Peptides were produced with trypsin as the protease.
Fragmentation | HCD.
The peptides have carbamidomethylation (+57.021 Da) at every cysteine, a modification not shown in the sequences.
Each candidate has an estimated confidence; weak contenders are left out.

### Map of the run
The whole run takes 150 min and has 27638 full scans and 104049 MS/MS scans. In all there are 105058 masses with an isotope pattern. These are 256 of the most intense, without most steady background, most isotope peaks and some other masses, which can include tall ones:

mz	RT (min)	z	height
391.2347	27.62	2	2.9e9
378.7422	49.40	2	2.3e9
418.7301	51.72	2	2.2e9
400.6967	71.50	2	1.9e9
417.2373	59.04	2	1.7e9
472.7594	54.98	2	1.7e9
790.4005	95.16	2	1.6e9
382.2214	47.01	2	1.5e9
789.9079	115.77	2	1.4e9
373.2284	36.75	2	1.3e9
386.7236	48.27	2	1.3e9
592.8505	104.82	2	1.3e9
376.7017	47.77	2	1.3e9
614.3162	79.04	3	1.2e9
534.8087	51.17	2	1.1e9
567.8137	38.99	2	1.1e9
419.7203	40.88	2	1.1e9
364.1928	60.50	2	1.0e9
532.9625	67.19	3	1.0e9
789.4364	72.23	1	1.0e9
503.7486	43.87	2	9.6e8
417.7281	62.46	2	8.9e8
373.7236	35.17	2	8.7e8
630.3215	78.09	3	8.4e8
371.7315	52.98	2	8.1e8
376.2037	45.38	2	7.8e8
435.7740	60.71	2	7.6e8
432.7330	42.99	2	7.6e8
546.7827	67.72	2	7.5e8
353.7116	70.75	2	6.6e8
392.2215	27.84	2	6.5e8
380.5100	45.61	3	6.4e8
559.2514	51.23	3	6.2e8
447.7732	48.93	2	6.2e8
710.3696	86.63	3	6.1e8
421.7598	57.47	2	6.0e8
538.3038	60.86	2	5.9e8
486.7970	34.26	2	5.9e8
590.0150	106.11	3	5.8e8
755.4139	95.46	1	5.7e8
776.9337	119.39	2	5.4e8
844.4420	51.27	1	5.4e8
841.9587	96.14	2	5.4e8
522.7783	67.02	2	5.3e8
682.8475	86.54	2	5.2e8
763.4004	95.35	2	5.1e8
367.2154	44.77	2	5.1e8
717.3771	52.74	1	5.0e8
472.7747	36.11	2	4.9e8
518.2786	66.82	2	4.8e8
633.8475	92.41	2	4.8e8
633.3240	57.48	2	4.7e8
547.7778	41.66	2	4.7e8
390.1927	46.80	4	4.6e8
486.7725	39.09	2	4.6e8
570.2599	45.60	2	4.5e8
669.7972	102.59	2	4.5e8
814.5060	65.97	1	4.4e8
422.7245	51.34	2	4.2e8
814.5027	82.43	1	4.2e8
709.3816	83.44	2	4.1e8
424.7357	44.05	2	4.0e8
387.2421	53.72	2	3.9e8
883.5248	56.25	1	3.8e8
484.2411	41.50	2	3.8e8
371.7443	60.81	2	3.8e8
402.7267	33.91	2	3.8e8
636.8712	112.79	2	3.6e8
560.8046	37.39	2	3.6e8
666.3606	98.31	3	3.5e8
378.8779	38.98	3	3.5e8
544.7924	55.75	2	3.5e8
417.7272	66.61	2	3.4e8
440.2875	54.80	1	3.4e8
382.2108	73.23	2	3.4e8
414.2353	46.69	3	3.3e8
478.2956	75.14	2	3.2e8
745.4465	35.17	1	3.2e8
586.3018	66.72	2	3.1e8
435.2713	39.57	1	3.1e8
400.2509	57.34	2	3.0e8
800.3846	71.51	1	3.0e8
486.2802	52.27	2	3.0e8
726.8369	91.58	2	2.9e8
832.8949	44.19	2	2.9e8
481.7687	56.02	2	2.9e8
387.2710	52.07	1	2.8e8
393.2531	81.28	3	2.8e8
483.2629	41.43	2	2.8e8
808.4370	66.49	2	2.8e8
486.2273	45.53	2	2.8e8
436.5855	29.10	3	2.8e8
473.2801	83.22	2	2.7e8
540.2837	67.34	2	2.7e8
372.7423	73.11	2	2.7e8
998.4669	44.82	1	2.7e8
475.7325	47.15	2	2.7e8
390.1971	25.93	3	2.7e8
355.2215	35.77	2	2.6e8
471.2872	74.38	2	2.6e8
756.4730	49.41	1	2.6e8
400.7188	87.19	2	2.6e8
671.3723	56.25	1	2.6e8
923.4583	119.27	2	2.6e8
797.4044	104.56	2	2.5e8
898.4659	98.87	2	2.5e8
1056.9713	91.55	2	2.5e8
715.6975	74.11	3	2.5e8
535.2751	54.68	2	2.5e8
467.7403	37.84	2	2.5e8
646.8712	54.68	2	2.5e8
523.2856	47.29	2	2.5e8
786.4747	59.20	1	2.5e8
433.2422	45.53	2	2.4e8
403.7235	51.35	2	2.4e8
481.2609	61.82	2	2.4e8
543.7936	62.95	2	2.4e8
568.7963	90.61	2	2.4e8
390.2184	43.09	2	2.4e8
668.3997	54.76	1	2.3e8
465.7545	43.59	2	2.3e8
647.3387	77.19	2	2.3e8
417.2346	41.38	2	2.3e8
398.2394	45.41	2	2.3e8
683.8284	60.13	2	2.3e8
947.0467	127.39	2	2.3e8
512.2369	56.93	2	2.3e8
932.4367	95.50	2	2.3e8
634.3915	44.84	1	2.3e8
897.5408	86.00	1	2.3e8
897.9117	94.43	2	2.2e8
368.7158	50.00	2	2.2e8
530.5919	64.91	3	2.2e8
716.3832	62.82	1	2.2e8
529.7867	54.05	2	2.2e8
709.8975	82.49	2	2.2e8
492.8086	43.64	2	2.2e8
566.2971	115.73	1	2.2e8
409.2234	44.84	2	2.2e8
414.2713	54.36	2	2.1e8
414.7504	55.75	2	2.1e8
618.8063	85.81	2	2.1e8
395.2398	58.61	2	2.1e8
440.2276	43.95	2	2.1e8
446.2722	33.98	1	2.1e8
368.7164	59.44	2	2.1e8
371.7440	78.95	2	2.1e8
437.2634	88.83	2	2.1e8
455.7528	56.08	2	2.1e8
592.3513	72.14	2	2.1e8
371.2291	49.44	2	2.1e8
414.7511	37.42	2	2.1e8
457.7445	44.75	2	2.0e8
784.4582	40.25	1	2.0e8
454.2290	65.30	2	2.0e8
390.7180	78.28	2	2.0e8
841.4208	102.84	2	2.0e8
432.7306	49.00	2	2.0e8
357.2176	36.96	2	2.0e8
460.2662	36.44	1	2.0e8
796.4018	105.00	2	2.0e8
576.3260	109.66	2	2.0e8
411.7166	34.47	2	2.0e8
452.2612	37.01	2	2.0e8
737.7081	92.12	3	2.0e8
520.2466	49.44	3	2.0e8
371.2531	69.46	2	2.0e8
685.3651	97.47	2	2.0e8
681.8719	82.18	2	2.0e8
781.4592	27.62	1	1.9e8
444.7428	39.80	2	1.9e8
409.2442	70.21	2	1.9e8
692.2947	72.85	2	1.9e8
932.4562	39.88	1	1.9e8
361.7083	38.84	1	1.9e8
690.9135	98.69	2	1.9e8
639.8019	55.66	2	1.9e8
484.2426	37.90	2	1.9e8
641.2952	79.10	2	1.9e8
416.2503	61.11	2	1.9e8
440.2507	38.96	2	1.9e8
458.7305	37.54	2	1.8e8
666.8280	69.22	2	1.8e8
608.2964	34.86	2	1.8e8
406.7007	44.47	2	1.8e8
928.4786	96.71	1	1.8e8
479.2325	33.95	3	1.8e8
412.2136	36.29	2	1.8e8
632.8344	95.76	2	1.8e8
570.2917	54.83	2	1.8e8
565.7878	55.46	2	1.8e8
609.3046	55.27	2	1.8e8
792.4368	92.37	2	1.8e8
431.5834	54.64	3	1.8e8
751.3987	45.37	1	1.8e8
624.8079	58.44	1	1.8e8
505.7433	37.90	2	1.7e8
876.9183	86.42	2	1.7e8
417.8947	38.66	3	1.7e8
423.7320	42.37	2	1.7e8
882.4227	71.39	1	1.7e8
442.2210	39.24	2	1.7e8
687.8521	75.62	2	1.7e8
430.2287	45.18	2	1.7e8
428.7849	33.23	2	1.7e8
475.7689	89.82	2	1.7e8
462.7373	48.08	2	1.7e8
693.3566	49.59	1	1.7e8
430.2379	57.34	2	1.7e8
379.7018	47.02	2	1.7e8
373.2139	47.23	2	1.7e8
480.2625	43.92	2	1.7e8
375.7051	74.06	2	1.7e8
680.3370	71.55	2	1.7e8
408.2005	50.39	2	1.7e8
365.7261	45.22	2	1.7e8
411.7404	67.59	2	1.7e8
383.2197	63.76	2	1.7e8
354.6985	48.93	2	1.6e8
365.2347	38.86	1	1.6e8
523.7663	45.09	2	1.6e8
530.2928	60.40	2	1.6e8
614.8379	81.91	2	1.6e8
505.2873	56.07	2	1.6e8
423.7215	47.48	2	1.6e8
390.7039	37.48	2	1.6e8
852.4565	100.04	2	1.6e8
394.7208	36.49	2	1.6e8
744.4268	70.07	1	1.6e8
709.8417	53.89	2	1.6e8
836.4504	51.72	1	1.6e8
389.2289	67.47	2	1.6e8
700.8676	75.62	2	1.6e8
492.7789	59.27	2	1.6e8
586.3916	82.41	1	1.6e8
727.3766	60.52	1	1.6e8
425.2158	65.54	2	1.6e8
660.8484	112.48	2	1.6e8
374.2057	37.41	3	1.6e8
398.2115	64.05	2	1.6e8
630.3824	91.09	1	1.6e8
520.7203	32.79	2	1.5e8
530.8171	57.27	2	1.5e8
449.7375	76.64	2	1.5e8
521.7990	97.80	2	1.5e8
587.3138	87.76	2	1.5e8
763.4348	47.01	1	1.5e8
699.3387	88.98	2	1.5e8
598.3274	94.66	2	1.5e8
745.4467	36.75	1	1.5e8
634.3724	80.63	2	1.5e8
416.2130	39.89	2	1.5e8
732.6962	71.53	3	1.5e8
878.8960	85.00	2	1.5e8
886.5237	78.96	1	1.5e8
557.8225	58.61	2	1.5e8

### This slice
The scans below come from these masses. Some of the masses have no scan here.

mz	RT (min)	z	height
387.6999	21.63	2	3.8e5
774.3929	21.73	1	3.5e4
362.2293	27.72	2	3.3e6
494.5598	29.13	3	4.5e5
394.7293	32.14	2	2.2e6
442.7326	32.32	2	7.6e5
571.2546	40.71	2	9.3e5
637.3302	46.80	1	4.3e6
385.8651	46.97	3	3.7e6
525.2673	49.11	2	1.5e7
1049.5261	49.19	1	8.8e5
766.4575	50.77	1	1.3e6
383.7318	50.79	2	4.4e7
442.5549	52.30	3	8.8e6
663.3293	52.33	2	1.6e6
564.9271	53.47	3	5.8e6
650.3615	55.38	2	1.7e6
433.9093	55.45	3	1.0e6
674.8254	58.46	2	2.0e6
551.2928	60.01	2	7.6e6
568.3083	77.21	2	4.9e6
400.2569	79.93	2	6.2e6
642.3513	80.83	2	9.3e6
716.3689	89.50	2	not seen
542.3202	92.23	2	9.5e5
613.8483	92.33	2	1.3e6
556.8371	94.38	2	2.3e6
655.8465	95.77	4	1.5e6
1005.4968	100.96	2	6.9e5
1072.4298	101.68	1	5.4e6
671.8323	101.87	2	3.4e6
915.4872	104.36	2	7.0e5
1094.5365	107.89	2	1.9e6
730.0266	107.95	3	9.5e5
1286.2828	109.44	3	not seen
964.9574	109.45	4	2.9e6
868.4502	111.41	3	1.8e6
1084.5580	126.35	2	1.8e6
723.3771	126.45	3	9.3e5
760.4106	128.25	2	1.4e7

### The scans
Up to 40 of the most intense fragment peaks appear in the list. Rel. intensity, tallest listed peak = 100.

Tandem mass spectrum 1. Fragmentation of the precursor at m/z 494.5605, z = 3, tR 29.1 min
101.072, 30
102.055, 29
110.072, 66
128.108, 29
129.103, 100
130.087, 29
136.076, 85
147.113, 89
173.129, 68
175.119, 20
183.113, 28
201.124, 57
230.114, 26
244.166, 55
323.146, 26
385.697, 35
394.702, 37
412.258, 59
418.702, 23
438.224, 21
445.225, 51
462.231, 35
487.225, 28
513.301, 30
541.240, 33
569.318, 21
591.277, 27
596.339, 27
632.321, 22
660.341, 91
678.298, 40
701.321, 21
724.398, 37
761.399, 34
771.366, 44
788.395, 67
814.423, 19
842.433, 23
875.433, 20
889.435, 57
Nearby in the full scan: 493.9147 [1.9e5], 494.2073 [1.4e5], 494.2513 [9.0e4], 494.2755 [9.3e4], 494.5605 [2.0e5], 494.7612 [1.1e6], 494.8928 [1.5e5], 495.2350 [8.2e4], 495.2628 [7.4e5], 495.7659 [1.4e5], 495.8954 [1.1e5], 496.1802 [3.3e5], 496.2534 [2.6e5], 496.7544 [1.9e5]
Sequence: unknown

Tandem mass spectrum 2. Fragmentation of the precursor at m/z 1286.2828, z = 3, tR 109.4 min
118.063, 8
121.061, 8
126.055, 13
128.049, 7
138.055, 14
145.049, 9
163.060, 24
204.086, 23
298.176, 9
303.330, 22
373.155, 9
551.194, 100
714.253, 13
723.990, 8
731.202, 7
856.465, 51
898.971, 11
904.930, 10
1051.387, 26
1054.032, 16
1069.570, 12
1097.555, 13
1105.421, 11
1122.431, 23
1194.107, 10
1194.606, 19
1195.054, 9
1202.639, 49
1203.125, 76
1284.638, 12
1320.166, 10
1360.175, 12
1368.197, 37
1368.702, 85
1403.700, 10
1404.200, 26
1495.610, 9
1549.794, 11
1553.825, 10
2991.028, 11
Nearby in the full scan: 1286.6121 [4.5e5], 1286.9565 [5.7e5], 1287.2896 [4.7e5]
Sequence: DGSDTCTSNLAPAYPISPVDNFNTHINVPHQFISK [possible, 60%]
What each peak is: y7 = 856.47 | y9 = 1069.57 | y18 2+ = 1054.03 | y19 2+ = 1097.56 | y21 2+ = 1202.64 | y24 2+ = 1368.20 | y25 2+ = 1403.70 | b10 = 1051.39 | b11 = 1122.43 | y21-NH3 2+ = 1194.11 | b11-NH3 = 1105.42 | internal PIS = 298.18 | y21-NH3 2+ iso1 = 1194.61 | y24 2+ iso1 = 1368.70 | y25 2+ iso1 = 1404.20

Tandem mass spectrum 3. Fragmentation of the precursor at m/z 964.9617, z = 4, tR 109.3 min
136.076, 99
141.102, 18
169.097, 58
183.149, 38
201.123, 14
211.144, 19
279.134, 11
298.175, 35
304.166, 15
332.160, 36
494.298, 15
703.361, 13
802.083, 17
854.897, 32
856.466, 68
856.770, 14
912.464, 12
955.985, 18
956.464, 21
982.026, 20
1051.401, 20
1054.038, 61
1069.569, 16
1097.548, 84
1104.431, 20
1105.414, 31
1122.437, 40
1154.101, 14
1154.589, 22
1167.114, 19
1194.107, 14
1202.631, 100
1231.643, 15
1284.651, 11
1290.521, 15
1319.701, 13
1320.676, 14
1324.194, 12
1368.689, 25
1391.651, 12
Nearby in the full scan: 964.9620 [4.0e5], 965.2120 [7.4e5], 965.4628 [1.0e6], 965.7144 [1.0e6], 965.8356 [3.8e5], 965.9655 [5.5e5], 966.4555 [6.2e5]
Sequence: DGSDTCTSNLAPAYPISPVDNFNTHINVPHQFISK [probable, 90%]
What each peak is: y4 = 494.30 | y7 = 856.47 | y9 = 1069.57 | y11 = 1319.70 | y16 2+ = 955.99 | y18 2+ = 1054.04 | y19 2+ = 1097.55 | y20 2+ = 1154.10 | y21 2+ = 1202.63 | y21 3+ = 802.08 | y24 3+ = 912.46 | b10 = 1051.40 | b11 = 1122.44 | b13 = 1290.52 | y21-NH3 2+ = 1194.11 | b11-H2O = 1104.43 | b11-NH3 = 1105.41 | internal AP-CO = 141.10 | internal AP = 169.10 | internal PI-CO = 183.15 | internal IS = 201.12 | internal PI = 211.14 | internal PIS = 298.18 | internal PAY = 332.16 | imm. Y = 136.08

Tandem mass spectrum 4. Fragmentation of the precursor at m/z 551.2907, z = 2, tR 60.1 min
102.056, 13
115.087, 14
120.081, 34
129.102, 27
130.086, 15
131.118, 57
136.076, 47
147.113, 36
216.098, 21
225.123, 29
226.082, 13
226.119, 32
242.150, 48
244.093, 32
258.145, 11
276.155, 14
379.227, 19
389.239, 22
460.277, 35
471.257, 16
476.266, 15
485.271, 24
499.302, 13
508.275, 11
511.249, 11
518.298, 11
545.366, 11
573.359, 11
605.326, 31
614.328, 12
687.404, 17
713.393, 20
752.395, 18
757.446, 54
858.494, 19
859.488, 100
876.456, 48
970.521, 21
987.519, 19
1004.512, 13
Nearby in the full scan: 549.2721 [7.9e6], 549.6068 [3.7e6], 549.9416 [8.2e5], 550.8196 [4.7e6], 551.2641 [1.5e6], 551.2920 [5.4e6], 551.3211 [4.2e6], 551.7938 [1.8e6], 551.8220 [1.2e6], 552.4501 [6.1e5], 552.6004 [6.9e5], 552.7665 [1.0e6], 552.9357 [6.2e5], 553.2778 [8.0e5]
Sequence: NETPDATILK [confident, 99%]
What each peak is: y1 = 147.11 | y5 = 545.37 | y7 = 757.45 | y7 2+ = 379.23 | y8 = 858.49 | b2 = 244.09 | y1-H2O = 129.10 | y1-NH3 = 130.09 | y9-H2O 2+ = 485.27 | b2-H2O = 226.08 | a2 = 216.10 | imm. E = 102.06

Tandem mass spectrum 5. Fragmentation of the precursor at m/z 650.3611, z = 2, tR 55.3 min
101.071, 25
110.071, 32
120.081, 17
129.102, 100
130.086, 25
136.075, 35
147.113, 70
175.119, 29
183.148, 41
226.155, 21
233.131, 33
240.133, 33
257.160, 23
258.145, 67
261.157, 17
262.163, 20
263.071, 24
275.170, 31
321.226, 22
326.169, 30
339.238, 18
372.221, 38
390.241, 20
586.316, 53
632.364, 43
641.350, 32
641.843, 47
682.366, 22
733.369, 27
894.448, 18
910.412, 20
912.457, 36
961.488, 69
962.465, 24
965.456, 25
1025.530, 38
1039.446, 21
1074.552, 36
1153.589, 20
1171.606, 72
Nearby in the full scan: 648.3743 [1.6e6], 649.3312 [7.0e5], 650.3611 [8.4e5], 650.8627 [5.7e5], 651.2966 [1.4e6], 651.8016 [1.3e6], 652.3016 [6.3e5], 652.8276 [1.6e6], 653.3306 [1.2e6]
Sequence: KPIDIDETIQK [confident, 99%]
What each peak is: y1 = 147.11 | y2 = 275.17 | y6 = 733.37 | y8 = 961.49 | y9 = 1074.55 | y10 = 1171.61 | y10 2+ = 586.32 | b2 = 226.16 | b3 = 339.24 | b6 = 682.37 | b8 = 912.46 | b9 = 1025.53 | b10 = 1153.59 | y1-H2O = 129.10 | y1-NH3 = 130.09 | y2-H2O = 257.16 | y2-NH3 = 258.15 | b3-H2O = 321.23 | b8-H2O = 894.45 | precursor-H2O 2+ = 641.35 | precursor-NH3 2+ = 641.84 | internal PID = 326.17 | imm. Q = 101.07

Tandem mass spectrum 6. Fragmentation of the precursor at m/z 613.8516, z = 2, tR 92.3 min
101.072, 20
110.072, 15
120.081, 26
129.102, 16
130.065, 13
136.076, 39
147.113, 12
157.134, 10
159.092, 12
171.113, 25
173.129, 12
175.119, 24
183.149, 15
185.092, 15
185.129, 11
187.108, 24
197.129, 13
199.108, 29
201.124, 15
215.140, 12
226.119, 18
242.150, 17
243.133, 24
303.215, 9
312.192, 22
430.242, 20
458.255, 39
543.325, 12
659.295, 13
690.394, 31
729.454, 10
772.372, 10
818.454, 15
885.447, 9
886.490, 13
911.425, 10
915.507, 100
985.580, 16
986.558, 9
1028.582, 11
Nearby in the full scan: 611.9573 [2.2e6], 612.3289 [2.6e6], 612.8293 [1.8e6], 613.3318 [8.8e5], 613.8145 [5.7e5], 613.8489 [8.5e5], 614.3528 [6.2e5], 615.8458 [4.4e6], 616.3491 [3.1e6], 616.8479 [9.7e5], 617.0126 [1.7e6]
Sequence: TPLPQFLPSAR [confident, 99%]
What each peak is: y1 = 175.12 | y4 = 430.24 | y5 = 543.33 | y6 = 690.39 | y7 = 818.45 | y8 = 915.51 | y8 2+ = 458.26 | y9 = 1028.58 | b2 = 199.11 | b3 = 312.19 | a2 = 171.11 | internal PS = 185.09 | internal PQ = 226.12 | imm. Q = 101.07 | imm. F = 120.08

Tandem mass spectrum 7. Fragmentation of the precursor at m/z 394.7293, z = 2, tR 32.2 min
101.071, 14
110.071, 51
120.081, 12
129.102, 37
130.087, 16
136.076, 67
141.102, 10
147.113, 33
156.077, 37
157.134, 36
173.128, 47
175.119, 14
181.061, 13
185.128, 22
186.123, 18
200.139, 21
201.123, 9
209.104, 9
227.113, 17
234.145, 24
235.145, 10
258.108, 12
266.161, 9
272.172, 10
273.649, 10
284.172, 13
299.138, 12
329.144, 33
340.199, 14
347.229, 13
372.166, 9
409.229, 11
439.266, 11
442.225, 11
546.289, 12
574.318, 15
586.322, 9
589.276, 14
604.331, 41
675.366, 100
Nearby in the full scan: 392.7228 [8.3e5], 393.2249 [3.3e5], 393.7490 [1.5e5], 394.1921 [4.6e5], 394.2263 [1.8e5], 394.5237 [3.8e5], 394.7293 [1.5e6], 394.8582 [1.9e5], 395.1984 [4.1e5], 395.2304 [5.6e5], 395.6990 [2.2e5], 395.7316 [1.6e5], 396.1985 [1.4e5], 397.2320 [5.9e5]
Sequence: IAEQISK [likely, 70%]; or LAEQISK [unlikely, 10%]
These differ only by I and L, which have the same mass.
What each peak is, taking the likeliest candidate: y1 = 147.11 | y2 = 234.15 | y3 = 347.23 | y5 = 604.33 | y6 = 675.37 | b2 = 185.13 | b4 = 442.23 | y1-H2O = 129.10 | y1-NH3 = 130.09 | y5-H2O = 586.32 | a2 = 157.13 | internal AEQ = 329.14 | imm. Q = 101.07

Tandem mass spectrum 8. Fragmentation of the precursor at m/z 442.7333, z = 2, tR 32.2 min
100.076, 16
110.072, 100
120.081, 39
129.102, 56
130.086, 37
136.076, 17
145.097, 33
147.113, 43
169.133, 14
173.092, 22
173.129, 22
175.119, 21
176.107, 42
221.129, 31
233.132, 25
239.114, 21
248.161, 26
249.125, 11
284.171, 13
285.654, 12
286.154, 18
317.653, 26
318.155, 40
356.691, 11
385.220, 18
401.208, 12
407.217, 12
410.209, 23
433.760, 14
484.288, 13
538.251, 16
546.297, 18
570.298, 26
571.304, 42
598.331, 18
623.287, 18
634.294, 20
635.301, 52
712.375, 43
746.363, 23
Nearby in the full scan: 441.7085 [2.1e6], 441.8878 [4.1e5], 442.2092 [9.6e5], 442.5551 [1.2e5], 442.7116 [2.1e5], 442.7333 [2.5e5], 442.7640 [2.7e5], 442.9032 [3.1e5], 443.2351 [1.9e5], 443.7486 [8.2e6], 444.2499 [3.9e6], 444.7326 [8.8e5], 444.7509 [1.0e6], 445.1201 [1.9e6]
Sequence: ATNNVTHK [confident, 99%]
What each peak is: y1 = 147.11 | y2 = 284.17 | y3 = 385.22 | y4 = 484.29 | y5 = 598.33 | y6 = 712.38 | y6 2+ = 356.69 | y7 2+ = 407.22 | b2 = 173.09 | y1-H2O = 129.10 | y1-NH3 = 130.09 | a2 = 145.10 | imm. H = 110.07

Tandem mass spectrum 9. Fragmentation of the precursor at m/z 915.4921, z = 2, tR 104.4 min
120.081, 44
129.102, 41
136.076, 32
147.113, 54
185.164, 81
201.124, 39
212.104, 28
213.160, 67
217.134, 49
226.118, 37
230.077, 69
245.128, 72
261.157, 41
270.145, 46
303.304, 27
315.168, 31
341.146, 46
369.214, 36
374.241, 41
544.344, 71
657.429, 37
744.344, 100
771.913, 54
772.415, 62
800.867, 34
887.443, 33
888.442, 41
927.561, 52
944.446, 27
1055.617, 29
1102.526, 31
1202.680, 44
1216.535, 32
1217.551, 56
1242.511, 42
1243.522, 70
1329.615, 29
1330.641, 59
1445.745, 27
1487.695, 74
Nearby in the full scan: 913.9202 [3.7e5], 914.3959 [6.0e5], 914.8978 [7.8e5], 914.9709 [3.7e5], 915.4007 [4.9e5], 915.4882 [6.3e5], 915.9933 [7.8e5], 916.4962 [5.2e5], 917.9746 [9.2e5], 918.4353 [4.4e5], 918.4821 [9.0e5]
Sequence: VTSPNEFQGNVIGLLNK [confident, 99%]
What each peak is: y1 = 147.11 | y2 = 261.16 | y3 = 374.24 | y5 = 544.34 | y6 = 657.43 | y9 = 927.56 | y10 = 1055.62 | y11 = 1202.68 | y14 2+ = 771.91 | b2 = 201.12 | y1-H2O = 129.10 | b3-H2O = 270.15 | internal PNE = 341.15 | imm. F = 120.08 | y14 2+ iso1 = 772.42

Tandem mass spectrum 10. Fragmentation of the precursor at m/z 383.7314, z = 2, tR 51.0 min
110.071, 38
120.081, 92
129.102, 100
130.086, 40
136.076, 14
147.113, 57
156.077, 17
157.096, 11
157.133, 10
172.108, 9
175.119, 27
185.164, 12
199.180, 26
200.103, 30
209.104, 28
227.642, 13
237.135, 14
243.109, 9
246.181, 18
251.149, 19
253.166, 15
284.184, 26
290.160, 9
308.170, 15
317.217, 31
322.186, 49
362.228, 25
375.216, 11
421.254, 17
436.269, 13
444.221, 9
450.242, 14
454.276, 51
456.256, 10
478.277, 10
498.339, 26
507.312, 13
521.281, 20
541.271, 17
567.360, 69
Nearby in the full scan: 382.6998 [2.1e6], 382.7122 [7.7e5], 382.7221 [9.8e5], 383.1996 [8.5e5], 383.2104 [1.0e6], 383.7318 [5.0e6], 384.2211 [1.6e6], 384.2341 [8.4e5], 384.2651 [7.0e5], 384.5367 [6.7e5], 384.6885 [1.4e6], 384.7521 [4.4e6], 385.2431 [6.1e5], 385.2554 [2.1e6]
Sequence: [Carbamyl]-GVLHAVK [probable, 85%]
What each peak is: y1 = 147.11 | y2 = 246.18 | y3 = 317.22 | y4 = 454.28 | y4 2+ = 227.64 | y5 = 567.36 | y5 2+ = 284.18 | b2 = 200.10 | b4 = 450.24 | b5 = 521.28 | y1-H2O = 129.10 | y1-NH3 = 130.09 | y4-H2O = 436.27 | a2 = 172.11 | precursor-NH3 2+ = 375.22 | internal HA = 209.10 | internal LH = 251.15 | internal HAV = 308.17 | internal LHA = 322.19 | internal VLHA = 421.25 | imm. H = 110.07

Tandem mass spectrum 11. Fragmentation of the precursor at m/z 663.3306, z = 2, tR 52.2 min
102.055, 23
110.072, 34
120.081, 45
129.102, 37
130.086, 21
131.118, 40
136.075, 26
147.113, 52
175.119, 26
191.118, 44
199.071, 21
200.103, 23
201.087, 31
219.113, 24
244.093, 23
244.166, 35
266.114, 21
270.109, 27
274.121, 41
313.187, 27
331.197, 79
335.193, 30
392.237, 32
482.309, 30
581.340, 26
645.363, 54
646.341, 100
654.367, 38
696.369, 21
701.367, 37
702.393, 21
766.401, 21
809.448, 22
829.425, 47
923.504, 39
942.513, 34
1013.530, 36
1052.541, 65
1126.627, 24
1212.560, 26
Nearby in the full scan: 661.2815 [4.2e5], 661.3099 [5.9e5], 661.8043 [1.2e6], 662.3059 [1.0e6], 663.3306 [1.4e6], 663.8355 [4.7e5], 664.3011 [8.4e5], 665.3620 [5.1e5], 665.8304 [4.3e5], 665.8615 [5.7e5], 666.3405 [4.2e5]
Sequence: ICENLDIHPSK [confident, 99%]
What each peak is: y1 = 147.11 | y3 = 331.20 | y5 = 581.34 | y6 = 696.37 | y7 = 809.45 | y8 = 923.50 | y9 = 1052.54 | y10 = 1212.56 | b2 = 274.12 | y1-H2O = 129.10 | y1-NH3 = 130.09 | y3-H2O = 313.19 | imm. E = 102.06 | imm. H = 110.07

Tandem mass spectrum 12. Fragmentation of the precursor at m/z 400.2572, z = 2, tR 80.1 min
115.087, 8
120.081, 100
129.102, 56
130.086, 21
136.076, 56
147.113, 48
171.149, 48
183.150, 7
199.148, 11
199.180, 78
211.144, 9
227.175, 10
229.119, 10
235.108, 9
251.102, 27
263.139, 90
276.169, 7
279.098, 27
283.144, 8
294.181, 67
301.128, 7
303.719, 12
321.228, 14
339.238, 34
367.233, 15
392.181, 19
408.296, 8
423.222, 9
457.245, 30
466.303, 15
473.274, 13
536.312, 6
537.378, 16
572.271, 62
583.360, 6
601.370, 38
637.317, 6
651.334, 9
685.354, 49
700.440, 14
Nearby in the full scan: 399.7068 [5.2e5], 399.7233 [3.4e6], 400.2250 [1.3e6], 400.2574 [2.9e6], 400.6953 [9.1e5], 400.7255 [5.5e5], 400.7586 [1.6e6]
Sequence: VVKPLPF [probable, 95%]
What each peak is: y2 = 263.14 | y4 = 473.27 | y5 = 601.37 | y6 = 700.44 | b2 = 199.15 | b5 = 537.38 | a2 = 171.15 | internal KPL = 339.24 | imm. F = 120.08

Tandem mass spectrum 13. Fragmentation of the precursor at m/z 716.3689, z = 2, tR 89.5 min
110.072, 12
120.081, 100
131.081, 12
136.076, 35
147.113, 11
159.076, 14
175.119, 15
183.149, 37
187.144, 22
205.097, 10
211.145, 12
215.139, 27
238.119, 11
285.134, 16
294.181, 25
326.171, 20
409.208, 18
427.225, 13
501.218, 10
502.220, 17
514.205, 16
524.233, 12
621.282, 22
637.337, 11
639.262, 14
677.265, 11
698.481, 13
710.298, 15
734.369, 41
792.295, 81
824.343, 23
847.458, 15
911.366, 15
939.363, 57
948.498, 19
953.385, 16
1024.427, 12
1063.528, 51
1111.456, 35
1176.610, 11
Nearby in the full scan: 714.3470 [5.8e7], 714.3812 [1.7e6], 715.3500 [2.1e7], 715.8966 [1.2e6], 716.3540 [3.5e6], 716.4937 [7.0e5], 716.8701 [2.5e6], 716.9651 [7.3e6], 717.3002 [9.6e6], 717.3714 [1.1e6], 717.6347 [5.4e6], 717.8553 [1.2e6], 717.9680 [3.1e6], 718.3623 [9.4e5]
Sequence: GTPIDTIITTEDR [confident, 99%]
What each peak is: y1 = 175.12 | y5 = 621.28 | y6 = 734.37 | y7 = 847.46 | y8 = 948.50 | y9 = 1063.53 | y10 = 1176.61 | y11 2+ = 637.34 | b2 = 159.08 | y4-H2O = 502.22 | b3-H2O = 238.12 | a2 = 131.08 | internal PID = 326.17

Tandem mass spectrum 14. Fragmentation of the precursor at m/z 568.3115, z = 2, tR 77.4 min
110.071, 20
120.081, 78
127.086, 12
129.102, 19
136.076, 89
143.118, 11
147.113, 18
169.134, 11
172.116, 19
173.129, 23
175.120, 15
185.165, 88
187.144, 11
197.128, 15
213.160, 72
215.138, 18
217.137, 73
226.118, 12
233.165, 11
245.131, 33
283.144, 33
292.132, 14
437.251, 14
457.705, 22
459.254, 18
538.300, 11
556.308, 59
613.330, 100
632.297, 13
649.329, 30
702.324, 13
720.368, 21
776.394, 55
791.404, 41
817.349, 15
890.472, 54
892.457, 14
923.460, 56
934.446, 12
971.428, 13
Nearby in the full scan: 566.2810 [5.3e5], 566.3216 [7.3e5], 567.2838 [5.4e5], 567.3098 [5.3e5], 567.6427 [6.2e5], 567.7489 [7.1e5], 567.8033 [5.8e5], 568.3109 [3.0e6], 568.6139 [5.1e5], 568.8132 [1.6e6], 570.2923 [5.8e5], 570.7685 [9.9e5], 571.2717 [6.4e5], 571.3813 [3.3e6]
Sequence: VLFYGPPGTGK [confident, 99%]
What each peak is: y1 = 147.11 | y5 = 459.25 | y6 = 556.31 | y7 = 613.33 | y8 = 776.39 | y9 = 923.46 | b2 = 213.16 | y1-H2O = 129.10 | y6-H2O = 538.30 | a2 = 185.17 | imm. F = 120.08 | imm. Y = 136.08

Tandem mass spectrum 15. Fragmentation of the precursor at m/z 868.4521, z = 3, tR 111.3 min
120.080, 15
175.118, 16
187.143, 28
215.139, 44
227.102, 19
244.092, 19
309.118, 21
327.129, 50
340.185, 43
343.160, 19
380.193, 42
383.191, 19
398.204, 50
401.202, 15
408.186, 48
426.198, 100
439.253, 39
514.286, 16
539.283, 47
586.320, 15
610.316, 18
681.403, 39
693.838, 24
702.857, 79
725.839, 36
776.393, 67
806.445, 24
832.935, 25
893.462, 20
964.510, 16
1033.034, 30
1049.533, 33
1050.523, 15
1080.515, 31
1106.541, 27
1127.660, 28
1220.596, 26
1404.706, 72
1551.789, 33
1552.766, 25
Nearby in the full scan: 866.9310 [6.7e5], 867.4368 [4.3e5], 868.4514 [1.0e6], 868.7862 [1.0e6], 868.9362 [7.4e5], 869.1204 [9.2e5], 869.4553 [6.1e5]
Sequence: [Gln->pyro-Glu]-QNTVIADTLIFPTNQASPHHIFR [confident, 99%]
What each peak is: y1 = 175.12 | y6 = 806.45 | y7 = 893.46 | y8 = 964.51 | y12 = 1404.71 | y12 2+ = 702.86 | y13 = 1551.79 | y13 2+ = 776.39 | y14 2+ = 832.94 | y18 2+ = 1033.03 | b3 = 327.13 | b4 = 426.20 | b5 = 539.28 | b6 = 610.32 | b3-H2O = 309.12 | b4-H2O = 408.19 | a4 = 398.20 | internal TL-CO = 187.14 | internal TL = 215.14 | internal IADT = 401.20 | imm. F = 120.08

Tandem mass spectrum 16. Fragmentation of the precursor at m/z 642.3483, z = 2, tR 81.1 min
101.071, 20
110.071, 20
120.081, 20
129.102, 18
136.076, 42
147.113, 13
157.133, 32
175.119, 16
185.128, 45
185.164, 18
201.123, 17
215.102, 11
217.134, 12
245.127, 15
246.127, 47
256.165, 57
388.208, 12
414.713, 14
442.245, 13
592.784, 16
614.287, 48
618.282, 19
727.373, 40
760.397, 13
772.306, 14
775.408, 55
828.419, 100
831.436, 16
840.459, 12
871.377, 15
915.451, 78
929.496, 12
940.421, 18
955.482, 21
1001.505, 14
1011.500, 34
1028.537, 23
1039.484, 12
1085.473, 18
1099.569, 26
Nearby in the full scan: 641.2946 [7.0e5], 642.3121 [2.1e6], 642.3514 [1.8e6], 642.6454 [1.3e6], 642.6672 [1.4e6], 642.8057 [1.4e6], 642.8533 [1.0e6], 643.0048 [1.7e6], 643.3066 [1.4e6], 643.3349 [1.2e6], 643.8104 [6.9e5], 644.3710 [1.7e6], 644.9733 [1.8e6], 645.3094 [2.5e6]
Sequence: ALALSPLGAEGER [confident, 99%]
What each peak is: y1 = 175.12 | y6 = 618.28 | y8 = 828.42 | y8 2+ = 414.71 | y9 = 915.45 | y10 = 1028.54 | y11 = 1099.57 | b2 = 185.13 | b3 = 256.17 | y10-NH3 = 1011.50 | a2 = 157.13 | internal LS = 201.12

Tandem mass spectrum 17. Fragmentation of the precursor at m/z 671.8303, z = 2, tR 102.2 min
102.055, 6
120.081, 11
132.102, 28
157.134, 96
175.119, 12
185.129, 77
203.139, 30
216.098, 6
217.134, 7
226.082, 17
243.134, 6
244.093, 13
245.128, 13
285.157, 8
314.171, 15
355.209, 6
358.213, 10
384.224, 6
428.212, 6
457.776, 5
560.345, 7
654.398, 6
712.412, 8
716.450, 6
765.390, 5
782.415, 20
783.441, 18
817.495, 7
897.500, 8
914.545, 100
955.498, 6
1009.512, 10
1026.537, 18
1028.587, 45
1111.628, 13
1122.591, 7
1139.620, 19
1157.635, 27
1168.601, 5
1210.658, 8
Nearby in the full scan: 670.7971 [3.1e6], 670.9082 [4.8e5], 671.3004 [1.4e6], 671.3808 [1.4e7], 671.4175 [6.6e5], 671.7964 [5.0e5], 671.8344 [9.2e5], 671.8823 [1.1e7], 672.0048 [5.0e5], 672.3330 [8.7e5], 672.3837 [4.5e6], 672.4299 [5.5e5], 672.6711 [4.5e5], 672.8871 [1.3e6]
Sequence: GAFYDVVSDIEK [possible, 55%]
What each peak is: imm. E = 102.06 | imm. F = 120.08

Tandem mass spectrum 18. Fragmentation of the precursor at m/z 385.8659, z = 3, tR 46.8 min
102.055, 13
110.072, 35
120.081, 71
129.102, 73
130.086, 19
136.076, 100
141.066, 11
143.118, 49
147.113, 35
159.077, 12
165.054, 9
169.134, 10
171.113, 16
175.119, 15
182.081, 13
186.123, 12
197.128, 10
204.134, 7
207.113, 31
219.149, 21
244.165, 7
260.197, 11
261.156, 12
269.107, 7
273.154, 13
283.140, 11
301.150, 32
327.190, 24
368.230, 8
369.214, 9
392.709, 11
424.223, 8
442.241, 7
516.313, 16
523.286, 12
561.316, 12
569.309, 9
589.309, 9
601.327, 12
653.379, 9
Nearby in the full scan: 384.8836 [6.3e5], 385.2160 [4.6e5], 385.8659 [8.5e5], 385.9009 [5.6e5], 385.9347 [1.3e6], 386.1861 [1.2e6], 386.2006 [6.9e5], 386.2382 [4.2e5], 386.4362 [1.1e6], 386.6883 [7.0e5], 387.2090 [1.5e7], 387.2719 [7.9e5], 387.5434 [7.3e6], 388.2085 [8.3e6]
Sequence: EEIMHGLQAK [probable, 90%]
What each peak is: y1 = 147.11 | y5 = 516.31 | y6 = 653.38 | y6 2+ = 327.19 | y7 2+ = 392.71 | y1-H2O = 129.10 | y1-NH3 = 130.09 | a1 = 102.06 | imm. H = 110.07

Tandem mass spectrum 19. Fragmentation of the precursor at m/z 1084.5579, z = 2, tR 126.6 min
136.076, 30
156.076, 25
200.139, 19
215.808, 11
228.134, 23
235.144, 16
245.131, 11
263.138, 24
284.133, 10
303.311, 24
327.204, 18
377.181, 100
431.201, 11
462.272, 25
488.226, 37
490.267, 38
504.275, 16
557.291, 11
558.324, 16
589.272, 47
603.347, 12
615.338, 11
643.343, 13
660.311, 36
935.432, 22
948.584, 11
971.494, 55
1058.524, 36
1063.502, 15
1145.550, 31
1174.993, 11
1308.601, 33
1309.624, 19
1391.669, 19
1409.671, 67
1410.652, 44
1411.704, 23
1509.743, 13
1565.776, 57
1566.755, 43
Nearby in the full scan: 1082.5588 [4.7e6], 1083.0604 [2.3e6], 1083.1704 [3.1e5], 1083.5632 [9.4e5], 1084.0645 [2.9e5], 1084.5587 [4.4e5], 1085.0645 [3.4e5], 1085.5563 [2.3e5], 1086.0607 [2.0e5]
Sequence: YVNLLGVTYSSPTLATGFGAH [confident, 99%]
What each peak is: y1 = 156.08 | y3 = 284.13 | y4 = 431.20 | y5 = 488.23 | y6 = 589.27 | y7 = 660.31 | y10 = 971.49 | y11 = 1058.52 | y12 = 1145.55 | y13 = 1308.60 | y14 = 1409.67 | y16 = 1565.78 | b2 = 263.14 | b3 = 377.18 | b4 = 490.27 | b5 = 603.35 | y14-H2O = 1391.67 | b2-H2O = 245.13 | b6-NH3 = 643.34 | a2 = 235.14 | a4 = 462.27 | internal NL-CO = 200.14 | internal NL = 228.13 | internal VNL = 327.20 | imm. Y = 136.08

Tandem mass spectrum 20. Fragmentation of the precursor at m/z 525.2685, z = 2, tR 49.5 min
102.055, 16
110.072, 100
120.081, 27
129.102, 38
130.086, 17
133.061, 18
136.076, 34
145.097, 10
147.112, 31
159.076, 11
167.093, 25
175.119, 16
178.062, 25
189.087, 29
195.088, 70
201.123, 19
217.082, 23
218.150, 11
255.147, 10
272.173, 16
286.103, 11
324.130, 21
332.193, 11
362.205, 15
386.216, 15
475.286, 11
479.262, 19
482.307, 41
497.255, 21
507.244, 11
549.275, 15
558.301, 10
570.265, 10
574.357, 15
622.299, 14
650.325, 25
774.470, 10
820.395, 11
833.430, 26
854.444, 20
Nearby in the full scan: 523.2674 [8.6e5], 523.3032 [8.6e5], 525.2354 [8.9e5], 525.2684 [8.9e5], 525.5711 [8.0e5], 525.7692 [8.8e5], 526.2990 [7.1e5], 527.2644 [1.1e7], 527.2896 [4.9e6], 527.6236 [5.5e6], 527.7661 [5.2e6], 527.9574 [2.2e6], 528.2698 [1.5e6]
Sequence: DCTVVISQK [probable, 90%]
What each peak is: y1 = 147.11 | y3 = 362.21 | y4 = 475.29 | y5 = 574.36 | y7 = 774.47 | y1-H2O = 129.10 | y1-NH3 = 130.09
Further peaks fit a co-eluting peptide: GHEFVFNAK, charge 2, m/z 524.76; its peaks: b2 = 195.09 | y2 = 218.15 | b3 = 324.13 | y3 = 332.19 | y4 = 479.26 | b5 = 570.27 | y7 = 854.44

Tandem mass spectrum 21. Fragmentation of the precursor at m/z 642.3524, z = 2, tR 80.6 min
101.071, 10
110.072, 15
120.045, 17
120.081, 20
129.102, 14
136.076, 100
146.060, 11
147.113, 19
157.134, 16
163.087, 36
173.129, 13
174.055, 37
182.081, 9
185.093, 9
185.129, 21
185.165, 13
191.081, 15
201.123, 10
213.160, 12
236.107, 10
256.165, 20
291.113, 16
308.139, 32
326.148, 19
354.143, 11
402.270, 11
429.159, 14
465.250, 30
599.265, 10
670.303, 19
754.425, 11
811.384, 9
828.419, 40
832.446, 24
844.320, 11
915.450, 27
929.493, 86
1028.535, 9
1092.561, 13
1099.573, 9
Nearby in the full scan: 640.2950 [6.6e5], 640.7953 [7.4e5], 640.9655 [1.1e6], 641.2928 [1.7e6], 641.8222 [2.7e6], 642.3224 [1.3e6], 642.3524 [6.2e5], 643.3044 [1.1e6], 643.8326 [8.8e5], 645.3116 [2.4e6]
Same precursor as scan 16. The peaks in common include that scan's b2, b3, y8, y9, y10 and y11.
Sequence: ALALSPLGAEGER [probable, 85%]
What each peak is: y8 = 828.42 | y9 = 915.45 | y10 = 1028.54 | y11 = 1099.57 | b2 = 185.13 | b3 = 256.17 | a2 = 157.13

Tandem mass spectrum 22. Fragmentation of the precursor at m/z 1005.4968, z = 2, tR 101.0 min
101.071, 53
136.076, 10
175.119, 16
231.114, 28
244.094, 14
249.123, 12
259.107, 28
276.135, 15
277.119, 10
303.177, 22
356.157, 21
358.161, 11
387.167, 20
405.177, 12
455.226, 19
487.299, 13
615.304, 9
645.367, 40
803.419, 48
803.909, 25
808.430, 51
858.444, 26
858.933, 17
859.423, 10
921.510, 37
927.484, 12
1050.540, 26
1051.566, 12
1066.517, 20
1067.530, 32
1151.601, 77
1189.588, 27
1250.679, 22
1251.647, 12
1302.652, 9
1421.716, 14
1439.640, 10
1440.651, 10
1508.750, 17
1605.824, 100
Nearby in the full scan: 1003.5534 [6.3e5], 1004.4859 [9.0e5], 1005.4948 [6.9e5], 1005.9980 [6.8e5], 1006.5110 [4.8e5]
Sequence: EFQPSGNVTELYGTAIGAR [confident, 99%]
What each peak is: y1 = 175.12 | y3 = 303.18 | y5 = 487.30 | y7 = 645.37 | y8 = 808.43 | y9 = 921.51 | y10 = 1050.54 | y11 = 1151.60 | y12 = 1250.68 | y14 = 1421.72 | y15 = 1508.75 | y16 = 1605.82 | y16 2+ = 803.42 | b2 = 277.12 | b3 = 405.18 | y17-H2O 2+ = 858.44 | y17-NH3 2+ = 858.93 | b2-H2O = 259.11 | b3-H2O = 387.17 | a2 = 249.12 | internal FQ = 276.14 | internal PSGN = 356.16 | internal PSGNV = 455.23 | imm. Q = 101.07 | imm. Y = 136.08

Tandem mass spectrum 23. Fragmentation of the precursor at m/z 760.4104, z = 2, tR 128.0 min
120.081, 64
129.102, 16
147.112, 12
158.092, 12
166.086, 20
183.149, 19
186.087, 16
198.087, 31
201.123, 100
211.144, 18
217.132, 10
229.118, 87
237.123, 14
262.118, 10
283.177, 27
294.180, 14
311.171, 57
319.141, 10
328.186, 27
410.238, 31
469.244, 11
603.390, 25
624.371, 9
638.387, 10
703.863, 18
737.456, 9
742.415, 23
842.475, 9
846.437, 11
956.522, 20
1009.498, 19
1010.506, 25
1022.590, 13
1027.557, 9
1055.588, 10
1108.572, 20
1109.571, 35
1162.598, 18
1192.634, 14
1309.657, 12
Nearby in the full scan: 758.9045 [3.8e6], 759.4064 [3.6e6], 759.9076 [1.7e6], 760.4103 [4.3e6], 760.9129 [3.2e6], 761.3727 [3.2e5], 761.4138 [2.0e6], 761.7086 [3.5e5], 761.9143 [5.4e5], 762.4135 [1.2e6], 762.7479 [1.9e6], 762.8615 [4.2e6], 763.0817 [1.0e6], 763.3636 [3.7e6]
Sequence: LPFDDESIPVLFK [confident, 99%]
What each peak is: y1 = 147.11 | y2 = 294.18 | y5 = 603.39 | y10 = 1162.60 | y11 = 1309.66 | y12 2+ = 703.86 | b2 = 211.14 | y1-H2O = 129.10 | a2 = 183.15 | imm. F = 120.08

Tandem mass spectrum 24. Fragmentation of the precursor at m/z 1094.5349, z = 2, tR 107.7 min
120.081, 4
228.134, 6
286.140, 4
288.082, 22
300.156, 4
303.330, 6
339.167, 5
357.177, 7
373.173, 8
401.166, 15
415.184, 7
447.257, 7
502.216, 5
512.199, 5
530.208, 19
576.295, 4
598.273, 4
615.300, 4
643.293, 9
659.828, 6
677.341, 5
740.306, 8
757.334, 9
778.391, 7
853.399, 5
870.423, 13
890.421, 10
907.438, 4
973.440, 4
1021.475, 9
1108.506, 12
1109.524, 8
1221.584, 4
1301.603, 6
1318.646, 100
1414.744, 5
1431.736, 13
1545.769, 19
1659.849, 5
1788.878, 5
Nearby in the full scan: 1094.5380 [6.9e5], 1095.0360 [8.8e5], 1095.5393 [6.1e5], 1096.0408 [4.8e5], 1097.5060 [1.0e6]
Sequence: DDGIEINLPISNETTETAQK [confident, 99%]
What each peak is: y4 = 447.26 | y5 = 576.30 | y6 = 677.34 | y7 = 778.39 | y8 = 907.44 | y9 = 1021.48 | y10 = 1108.51 | y11 = 1221.58 | y12 = 1318.65 | y12 2+ = 659.83 | y13 = 1431.74 | y14 = 1545.77 | b3 = 288.08 | b4 = 401.17 | b5 = 530.21 | b6 = 643.29 | b7 = 757.33 | b8 = 870.42 | y8-NH3 = 890.42 | y12-NH3 = 1301.60 | b5-H2O = 512.20 | b7-NH3 = 740.31 | b8-NH3 = 853.40 | a4 = 373.17 | a5 = 502.22 | a6 = 615.30 | internal IN = 228.13 | internal DGI = 286.14 | internal GIE = 300.16 | internal EIN-H2O = 339.17 | internal EIN = 357.18 | internal DGIE = 415.18

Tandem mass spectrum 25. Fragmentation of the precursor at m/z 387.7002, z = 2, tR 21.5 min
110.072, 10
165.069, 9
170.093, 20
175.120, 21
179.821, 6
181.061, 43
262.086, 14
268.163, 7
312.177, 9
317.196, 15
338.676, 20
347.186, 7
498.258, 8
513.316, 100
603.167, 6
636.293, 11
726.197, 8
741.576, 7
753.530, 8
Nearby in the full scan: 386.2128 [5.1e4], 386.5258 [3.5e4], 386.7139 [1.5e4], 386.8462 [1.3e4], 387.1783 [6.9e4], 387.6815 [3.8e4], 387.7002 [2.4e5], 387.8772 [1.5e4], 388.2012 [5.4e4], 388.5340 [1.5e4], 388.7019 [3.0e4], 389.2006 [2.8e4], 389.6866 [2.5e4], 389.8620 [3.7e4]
Sequence: NM[Oxidation]PVAAR [probable, 90%]
What each peak is: y1 = 175.12 | y3 = 317.20 | y5 = 513.32 | b2 = 262.09

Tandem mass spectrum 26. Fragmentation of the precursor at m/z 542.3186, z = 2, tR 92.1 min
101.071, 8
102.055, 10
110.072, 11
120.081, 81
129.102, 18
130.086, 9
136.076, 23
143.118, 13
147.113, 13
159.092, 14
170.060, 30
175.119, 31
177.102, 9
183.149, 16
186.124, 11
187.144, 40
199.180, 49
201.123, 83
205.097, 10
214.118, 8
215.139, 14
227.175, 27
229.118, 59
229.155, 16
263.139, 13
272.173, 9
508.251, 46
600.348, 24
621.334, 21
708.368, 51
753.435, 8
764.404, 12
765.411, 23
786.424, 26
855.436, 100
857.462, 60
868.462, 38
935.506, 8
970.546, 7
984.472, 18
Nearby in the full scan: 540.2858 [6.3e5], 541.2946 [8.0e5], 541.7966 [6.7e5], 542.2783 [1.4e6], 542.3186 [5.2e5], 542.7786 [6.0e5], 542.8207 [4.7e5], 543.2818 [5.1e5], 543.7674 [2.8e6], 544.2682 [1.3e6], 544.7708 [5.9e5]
Sequence: LLAWTNIPR [likely, 70%]; or LLAWTNLPR [unlikely, 30%]
These differ only by I and L, which have the same mass.
What each peak is, taking the likeliest candidate: y1 = 175.12 | y2 = 272.17 | y5 = 600.35 | y6 = 786.42 | y7 = 857.46 | y8 = 970.55 | b2 = 227.18 | a2 = 199.18 | imm. W = 159.09

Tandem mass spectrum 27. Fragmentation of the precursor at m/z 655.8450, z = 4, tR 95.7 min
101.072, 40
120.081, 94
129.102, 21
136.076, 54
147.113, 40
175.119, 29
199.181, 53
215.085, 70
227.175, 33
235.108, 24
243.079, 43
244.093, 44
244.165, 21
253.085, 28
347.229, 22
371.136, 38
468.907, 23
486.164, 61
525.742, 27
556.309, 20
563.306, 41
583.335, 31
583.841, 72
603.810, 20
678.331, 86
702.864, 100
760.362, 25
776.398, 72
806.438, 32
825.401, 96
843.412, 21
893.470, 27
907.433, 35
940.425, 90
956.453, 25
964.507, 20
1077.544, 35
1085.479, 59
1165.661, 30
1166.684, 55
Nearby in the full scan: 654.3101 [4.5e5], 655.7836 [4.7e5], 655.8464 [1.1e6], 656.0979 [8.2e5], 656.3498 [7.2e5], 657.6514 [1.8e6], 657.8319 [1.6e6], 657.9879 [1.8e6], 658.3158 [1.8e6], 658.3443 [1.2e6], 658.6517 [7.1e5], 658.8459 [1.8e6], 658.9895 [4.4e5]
Relative to scan 15, this peptide measures about 17.02 Da heavier. Recurring here: scan 15's y1, y6, y7, y8, y12 2+ and y13 2+. Shifted by that mass: that scan's b5 to 556.31.
Sequence: QNTVIADTLIFPTNQASPHHIFR [probable, 90%]
What each peak is: y1 = 175.12 | y6 = 806.44 | y7 = 893.47 | y8 = 964.51 | y10 2+ = 603.81 | y12 2+ = 702.86 | y12 3+ = 468.91 | y13 2+ = 776.40 | b5 = 556.31 | b8 = 843.41 | b8-H2O = 825.40 | a1 = 101.07 | imm. F = 120.08

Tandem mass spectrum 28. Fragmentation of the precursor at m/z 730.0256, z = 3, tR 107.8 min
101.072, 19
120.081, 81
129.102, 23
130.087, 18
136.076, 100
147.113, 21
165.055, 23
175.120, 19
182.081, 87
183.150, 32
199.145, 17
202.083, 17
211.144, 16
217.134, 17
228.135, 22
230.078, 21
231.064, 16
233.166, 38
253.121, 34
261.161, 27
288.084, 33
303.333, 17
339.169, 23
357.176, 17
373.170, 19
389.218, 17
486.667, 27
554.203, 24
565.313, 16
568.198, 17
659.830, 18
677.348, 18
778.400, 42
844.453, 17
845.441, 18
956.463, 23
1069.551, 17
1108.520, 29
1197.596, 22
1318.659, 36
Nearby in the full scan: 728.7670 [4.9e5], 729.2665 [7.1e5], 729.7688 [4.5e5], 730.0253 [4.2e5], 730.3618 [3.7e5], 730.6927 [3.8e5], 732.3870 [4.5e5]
Same neutral mass as scan 24, in a different charge state and at about the same time. Shared peaks include scan 24's b3, y6, y7, y10, y12 and y12 2+.
Sequence: DDGIEINLPISNETTETAQK [probable, 90%]
What each peak is: y1 = 147.11 | y6 = 677.35 | y7 = 778.40 | y10 = 1108.52 | y12 = 1318.66 | y12 2+ = 659.83 | b2 = 231.06 | b3 = 288.08 | y1-H2O = 129.10 | y1-NH3 = 130.09 | internal EIN-H2O = 339.17 | internal EIN = 357.18 | imm. Q = 101.07

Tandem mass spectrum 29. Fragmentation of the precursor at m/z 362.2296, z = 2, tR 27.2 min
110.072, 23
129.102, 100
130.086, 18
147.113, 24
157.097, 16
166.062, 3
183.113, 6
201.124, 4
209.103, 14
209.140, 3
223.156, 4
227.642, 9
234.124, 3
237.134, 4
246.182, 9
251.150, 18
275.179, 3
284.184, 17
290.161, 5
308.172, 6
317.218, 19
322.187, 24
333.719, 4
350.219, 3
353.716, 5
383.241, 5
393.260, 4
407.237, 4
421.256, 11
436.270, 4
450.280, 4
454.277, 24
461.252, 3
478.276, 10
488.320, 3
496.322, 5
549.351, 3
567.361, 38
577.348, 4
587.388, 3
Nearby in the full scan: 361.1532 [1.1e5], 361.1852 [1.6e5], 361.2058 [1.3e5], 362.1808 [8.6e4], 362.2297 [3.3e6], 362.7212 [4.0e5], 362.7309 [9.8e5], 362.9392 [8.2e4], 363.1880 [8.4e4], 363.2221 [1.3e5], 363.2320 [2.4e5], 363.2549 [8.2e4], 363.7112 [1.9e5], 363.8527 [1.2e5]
Against scan 10, the neutral mass is about 43.00 Da lighter. Shared peaks include scan 10's y1, y2, y3, y4, y4 2+, y5 and y5 2+. Shifted by that mass: that scan's b2 to 157.10, b4 to 407.24, b5 to 478.28.
Sequence: GVLHAVK [confident, 99%]
What each peak is: y1 = 147.11 | y2 = 246.18 | y3 = 317.22 | y4 = 454.28 | y4 2+ = 227.64 | y5 = 567.36 | y5 2+ = 284.18 | y6 2+ = 333.72 | b2 = 157.10 | b4 = 407.24 | b5 = 478.28 | b6 = 577.35 | y1-NH3 = 130.09 | y4-H2O = 436.27 | a2 = 129.10 | a5 = 450.28 | a6 = 549.35 | precursor-NH3 2+ = 353.72 | internal HA = 209.10 | internal LH-CO = 223.16 | internal LH = 251.15 | internal HAV = 308.17 | internal LHA = 322.19 | internal VLH = 350.22 | internal VLHA = 421.26 | imm. H = 110.07

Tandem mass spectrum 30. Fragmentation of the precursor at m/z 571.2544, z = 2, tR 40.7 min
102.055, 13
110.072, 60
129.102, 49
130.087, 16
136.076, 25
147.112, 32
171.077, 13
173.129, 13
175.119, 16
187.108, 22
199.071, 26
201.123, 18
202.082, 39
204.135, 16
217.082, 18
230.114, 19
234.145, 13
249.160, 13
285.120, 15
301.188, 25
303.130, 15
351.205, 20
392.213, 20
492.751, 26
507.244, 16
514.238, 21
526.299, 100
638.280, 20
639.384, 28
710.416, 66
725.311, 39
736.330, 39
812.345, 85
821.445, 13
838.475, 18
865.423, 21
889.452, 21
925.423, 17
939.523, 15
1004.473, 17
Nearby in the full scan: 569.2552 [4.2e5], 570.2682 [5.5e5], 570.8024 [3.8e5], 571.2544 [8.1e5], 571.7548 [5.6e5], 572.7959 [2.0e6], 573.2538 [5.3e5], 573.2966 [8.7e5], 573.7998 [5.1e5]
Sequence: ESISSMDSASK [confident, 99%]
What each peak is: y1 = 147.11 | y2 = 234.15 | y4 = 392.21 | y5 = 507.24 | y6 = 638.28 | y7 = 725.31 | y8 = 812.35 | y9 = 925.42 | b2 = 217.08 | y1-H2O = 129.10 | y1-NH3 = 130.09 | b2-H2O = 199.07 | a1 = 102.06
Further peaks fit a co-eluting peptide: SNTQALPQGPK, charge 2, m/z 570.80; its peaks: b2 = 202.08 | y3 = 301.19 | b3 = 303.13 | y5 = 526.30 | y6 = 639.38 | y7 = 710.42 | y8 = 838.48 | y9 = 939.52

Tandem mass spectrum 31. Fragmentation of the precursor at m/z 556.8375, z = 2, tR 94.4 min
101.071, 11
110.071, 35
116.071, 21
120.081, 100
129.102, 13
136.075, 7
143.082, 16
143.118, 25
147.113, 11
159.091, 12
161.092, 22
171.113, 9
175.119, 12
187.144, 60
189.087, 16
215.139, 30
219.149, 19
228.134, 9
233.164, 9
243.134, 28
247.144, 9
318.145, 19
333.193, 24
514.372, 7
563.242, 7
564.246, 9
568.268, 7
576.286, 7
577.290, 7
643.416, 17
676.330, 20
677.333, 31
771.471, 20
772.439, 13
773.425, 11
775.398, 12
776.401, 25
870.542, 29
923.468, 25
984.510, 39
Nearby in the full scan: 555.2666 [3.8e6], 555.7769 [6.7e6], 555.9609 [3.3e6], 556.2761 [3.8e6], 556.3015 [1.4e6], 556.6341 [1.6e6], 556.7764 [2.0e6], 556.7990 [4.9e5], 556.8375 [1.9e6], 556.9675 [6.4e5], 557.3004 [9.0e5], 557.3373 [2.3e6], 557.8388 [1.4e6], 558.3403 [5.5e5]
Sequence: LEVQEIILR [confident, 99%]
What each peak is: y1 = 175.12 | y4 = 514.37 | y5 = 643.42 | y6 = 771.47 | y7 = 870.54 | b2 = 243.13 | a2 = 215.14 | imm. Q = 101.07

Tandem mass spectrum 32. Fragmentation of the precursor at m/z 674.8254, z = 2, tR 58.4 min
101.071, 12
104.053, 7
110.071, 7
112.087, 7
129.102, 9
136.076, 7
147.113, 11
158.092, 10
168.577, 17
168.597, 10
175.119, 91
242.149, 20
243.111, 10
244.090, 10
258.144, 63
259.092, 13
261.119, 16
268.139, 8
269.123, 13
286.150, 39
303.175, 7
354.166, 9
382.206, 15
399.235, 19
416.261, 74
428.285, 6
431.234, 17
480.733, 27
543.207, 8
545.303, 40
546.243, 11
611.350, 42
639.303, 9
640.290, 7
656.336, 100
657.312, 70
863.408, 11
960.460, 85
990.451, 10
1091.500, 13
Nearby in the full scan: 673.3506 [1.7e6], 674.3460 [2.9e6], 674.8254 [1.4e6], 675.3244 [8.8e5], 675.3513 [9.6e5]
Sequence: SGIMPSNEDVATK [probable, 85%]
What each peak is: y1 = 147.11 | y8 = 863.41 | y9 = 960.46 | y9 2+ = 480.73 | y10 = 1091.50 | b3 = 258.14 | y1-H2O = 129.10 | internal PSNED = 543.21 | imm. M = 104.05

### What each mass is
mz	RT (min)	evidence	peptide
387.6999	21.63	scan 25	NM[Oxidation]PVAAR
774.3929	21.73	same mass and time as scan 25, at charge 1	NM[Oxidation]PVAAR
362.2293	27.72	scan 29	GVLHAVK
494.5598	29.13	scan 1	no label
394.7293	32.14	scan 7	IAEQISK (uncertain)
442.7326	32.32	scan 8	ATNNVTHK
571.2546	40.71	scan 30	ESISSMDSASK
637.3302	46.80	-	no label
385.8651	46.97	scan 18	EEIMHGLQAK
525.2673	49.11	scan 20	DCTVVISQK
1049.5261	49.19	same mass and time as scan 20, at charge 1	DCTVVISQK
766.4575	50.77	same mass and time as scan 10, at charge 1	[Carbamyl]-GVLHAVK
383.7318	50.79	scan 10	[Carbamyl]-GVLHAVK
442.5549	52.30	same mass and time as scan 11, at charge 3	ICENLDIHPSK
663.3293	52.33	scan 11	ICENLDIHPSK
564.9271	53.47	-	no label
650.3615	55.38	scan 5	KPIDIDETIQK
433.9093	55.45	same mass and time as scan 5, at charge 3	KPIDIDETIQK
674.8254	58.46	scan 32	SGIMPSNEDVATK
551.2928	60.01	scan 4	NETPDATILK
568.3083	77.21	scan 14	VLFYGPPGTGK
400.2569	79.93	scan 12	VVKPLPF
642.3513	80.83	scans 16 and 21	ALALSPLGAEGER
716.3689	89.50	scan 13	GTPIDTIITTEDR
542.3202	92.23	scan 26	LLAWTNIPR (I or L uncertain)
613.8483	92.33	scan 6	TPLPQFLPSAR
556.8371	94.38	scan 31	LEVQEIILR
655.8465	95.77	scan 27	QNTVIADTLIFPTNQASPHHIFR
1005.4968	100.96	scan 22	EFQPSGNVTELYGTAIGAR
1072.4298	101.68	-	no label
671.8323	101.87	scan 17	GAFYDVVSDIEK (uncertain)
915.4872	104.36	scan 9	VTSPNEFQGNVIGLLNK
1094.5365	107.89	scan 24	DDGIEINLPISNETTETAQK
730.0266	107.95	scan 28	DDGIEINLPISNETTETAQK
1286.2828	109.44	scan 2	DGSDTCTSNLAPAYPISPVDNFNTHINVPHQFISK (uncertain)
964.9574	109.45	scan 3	DGSDTCTSNLAPAYPISPVDNFNTHINVPHQFISK
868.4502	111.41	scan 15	[Gln->pyro-Glu]-QNTVIADTLIFPTNQASPHHIFR
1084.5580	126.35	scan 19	YVNLLGVTYSSPTLATGFGAH
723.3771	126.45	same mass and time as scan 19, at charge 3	YVNLLGVTYSSPTLATGFGAH
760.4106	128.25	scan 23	LPFDDESIPVLFK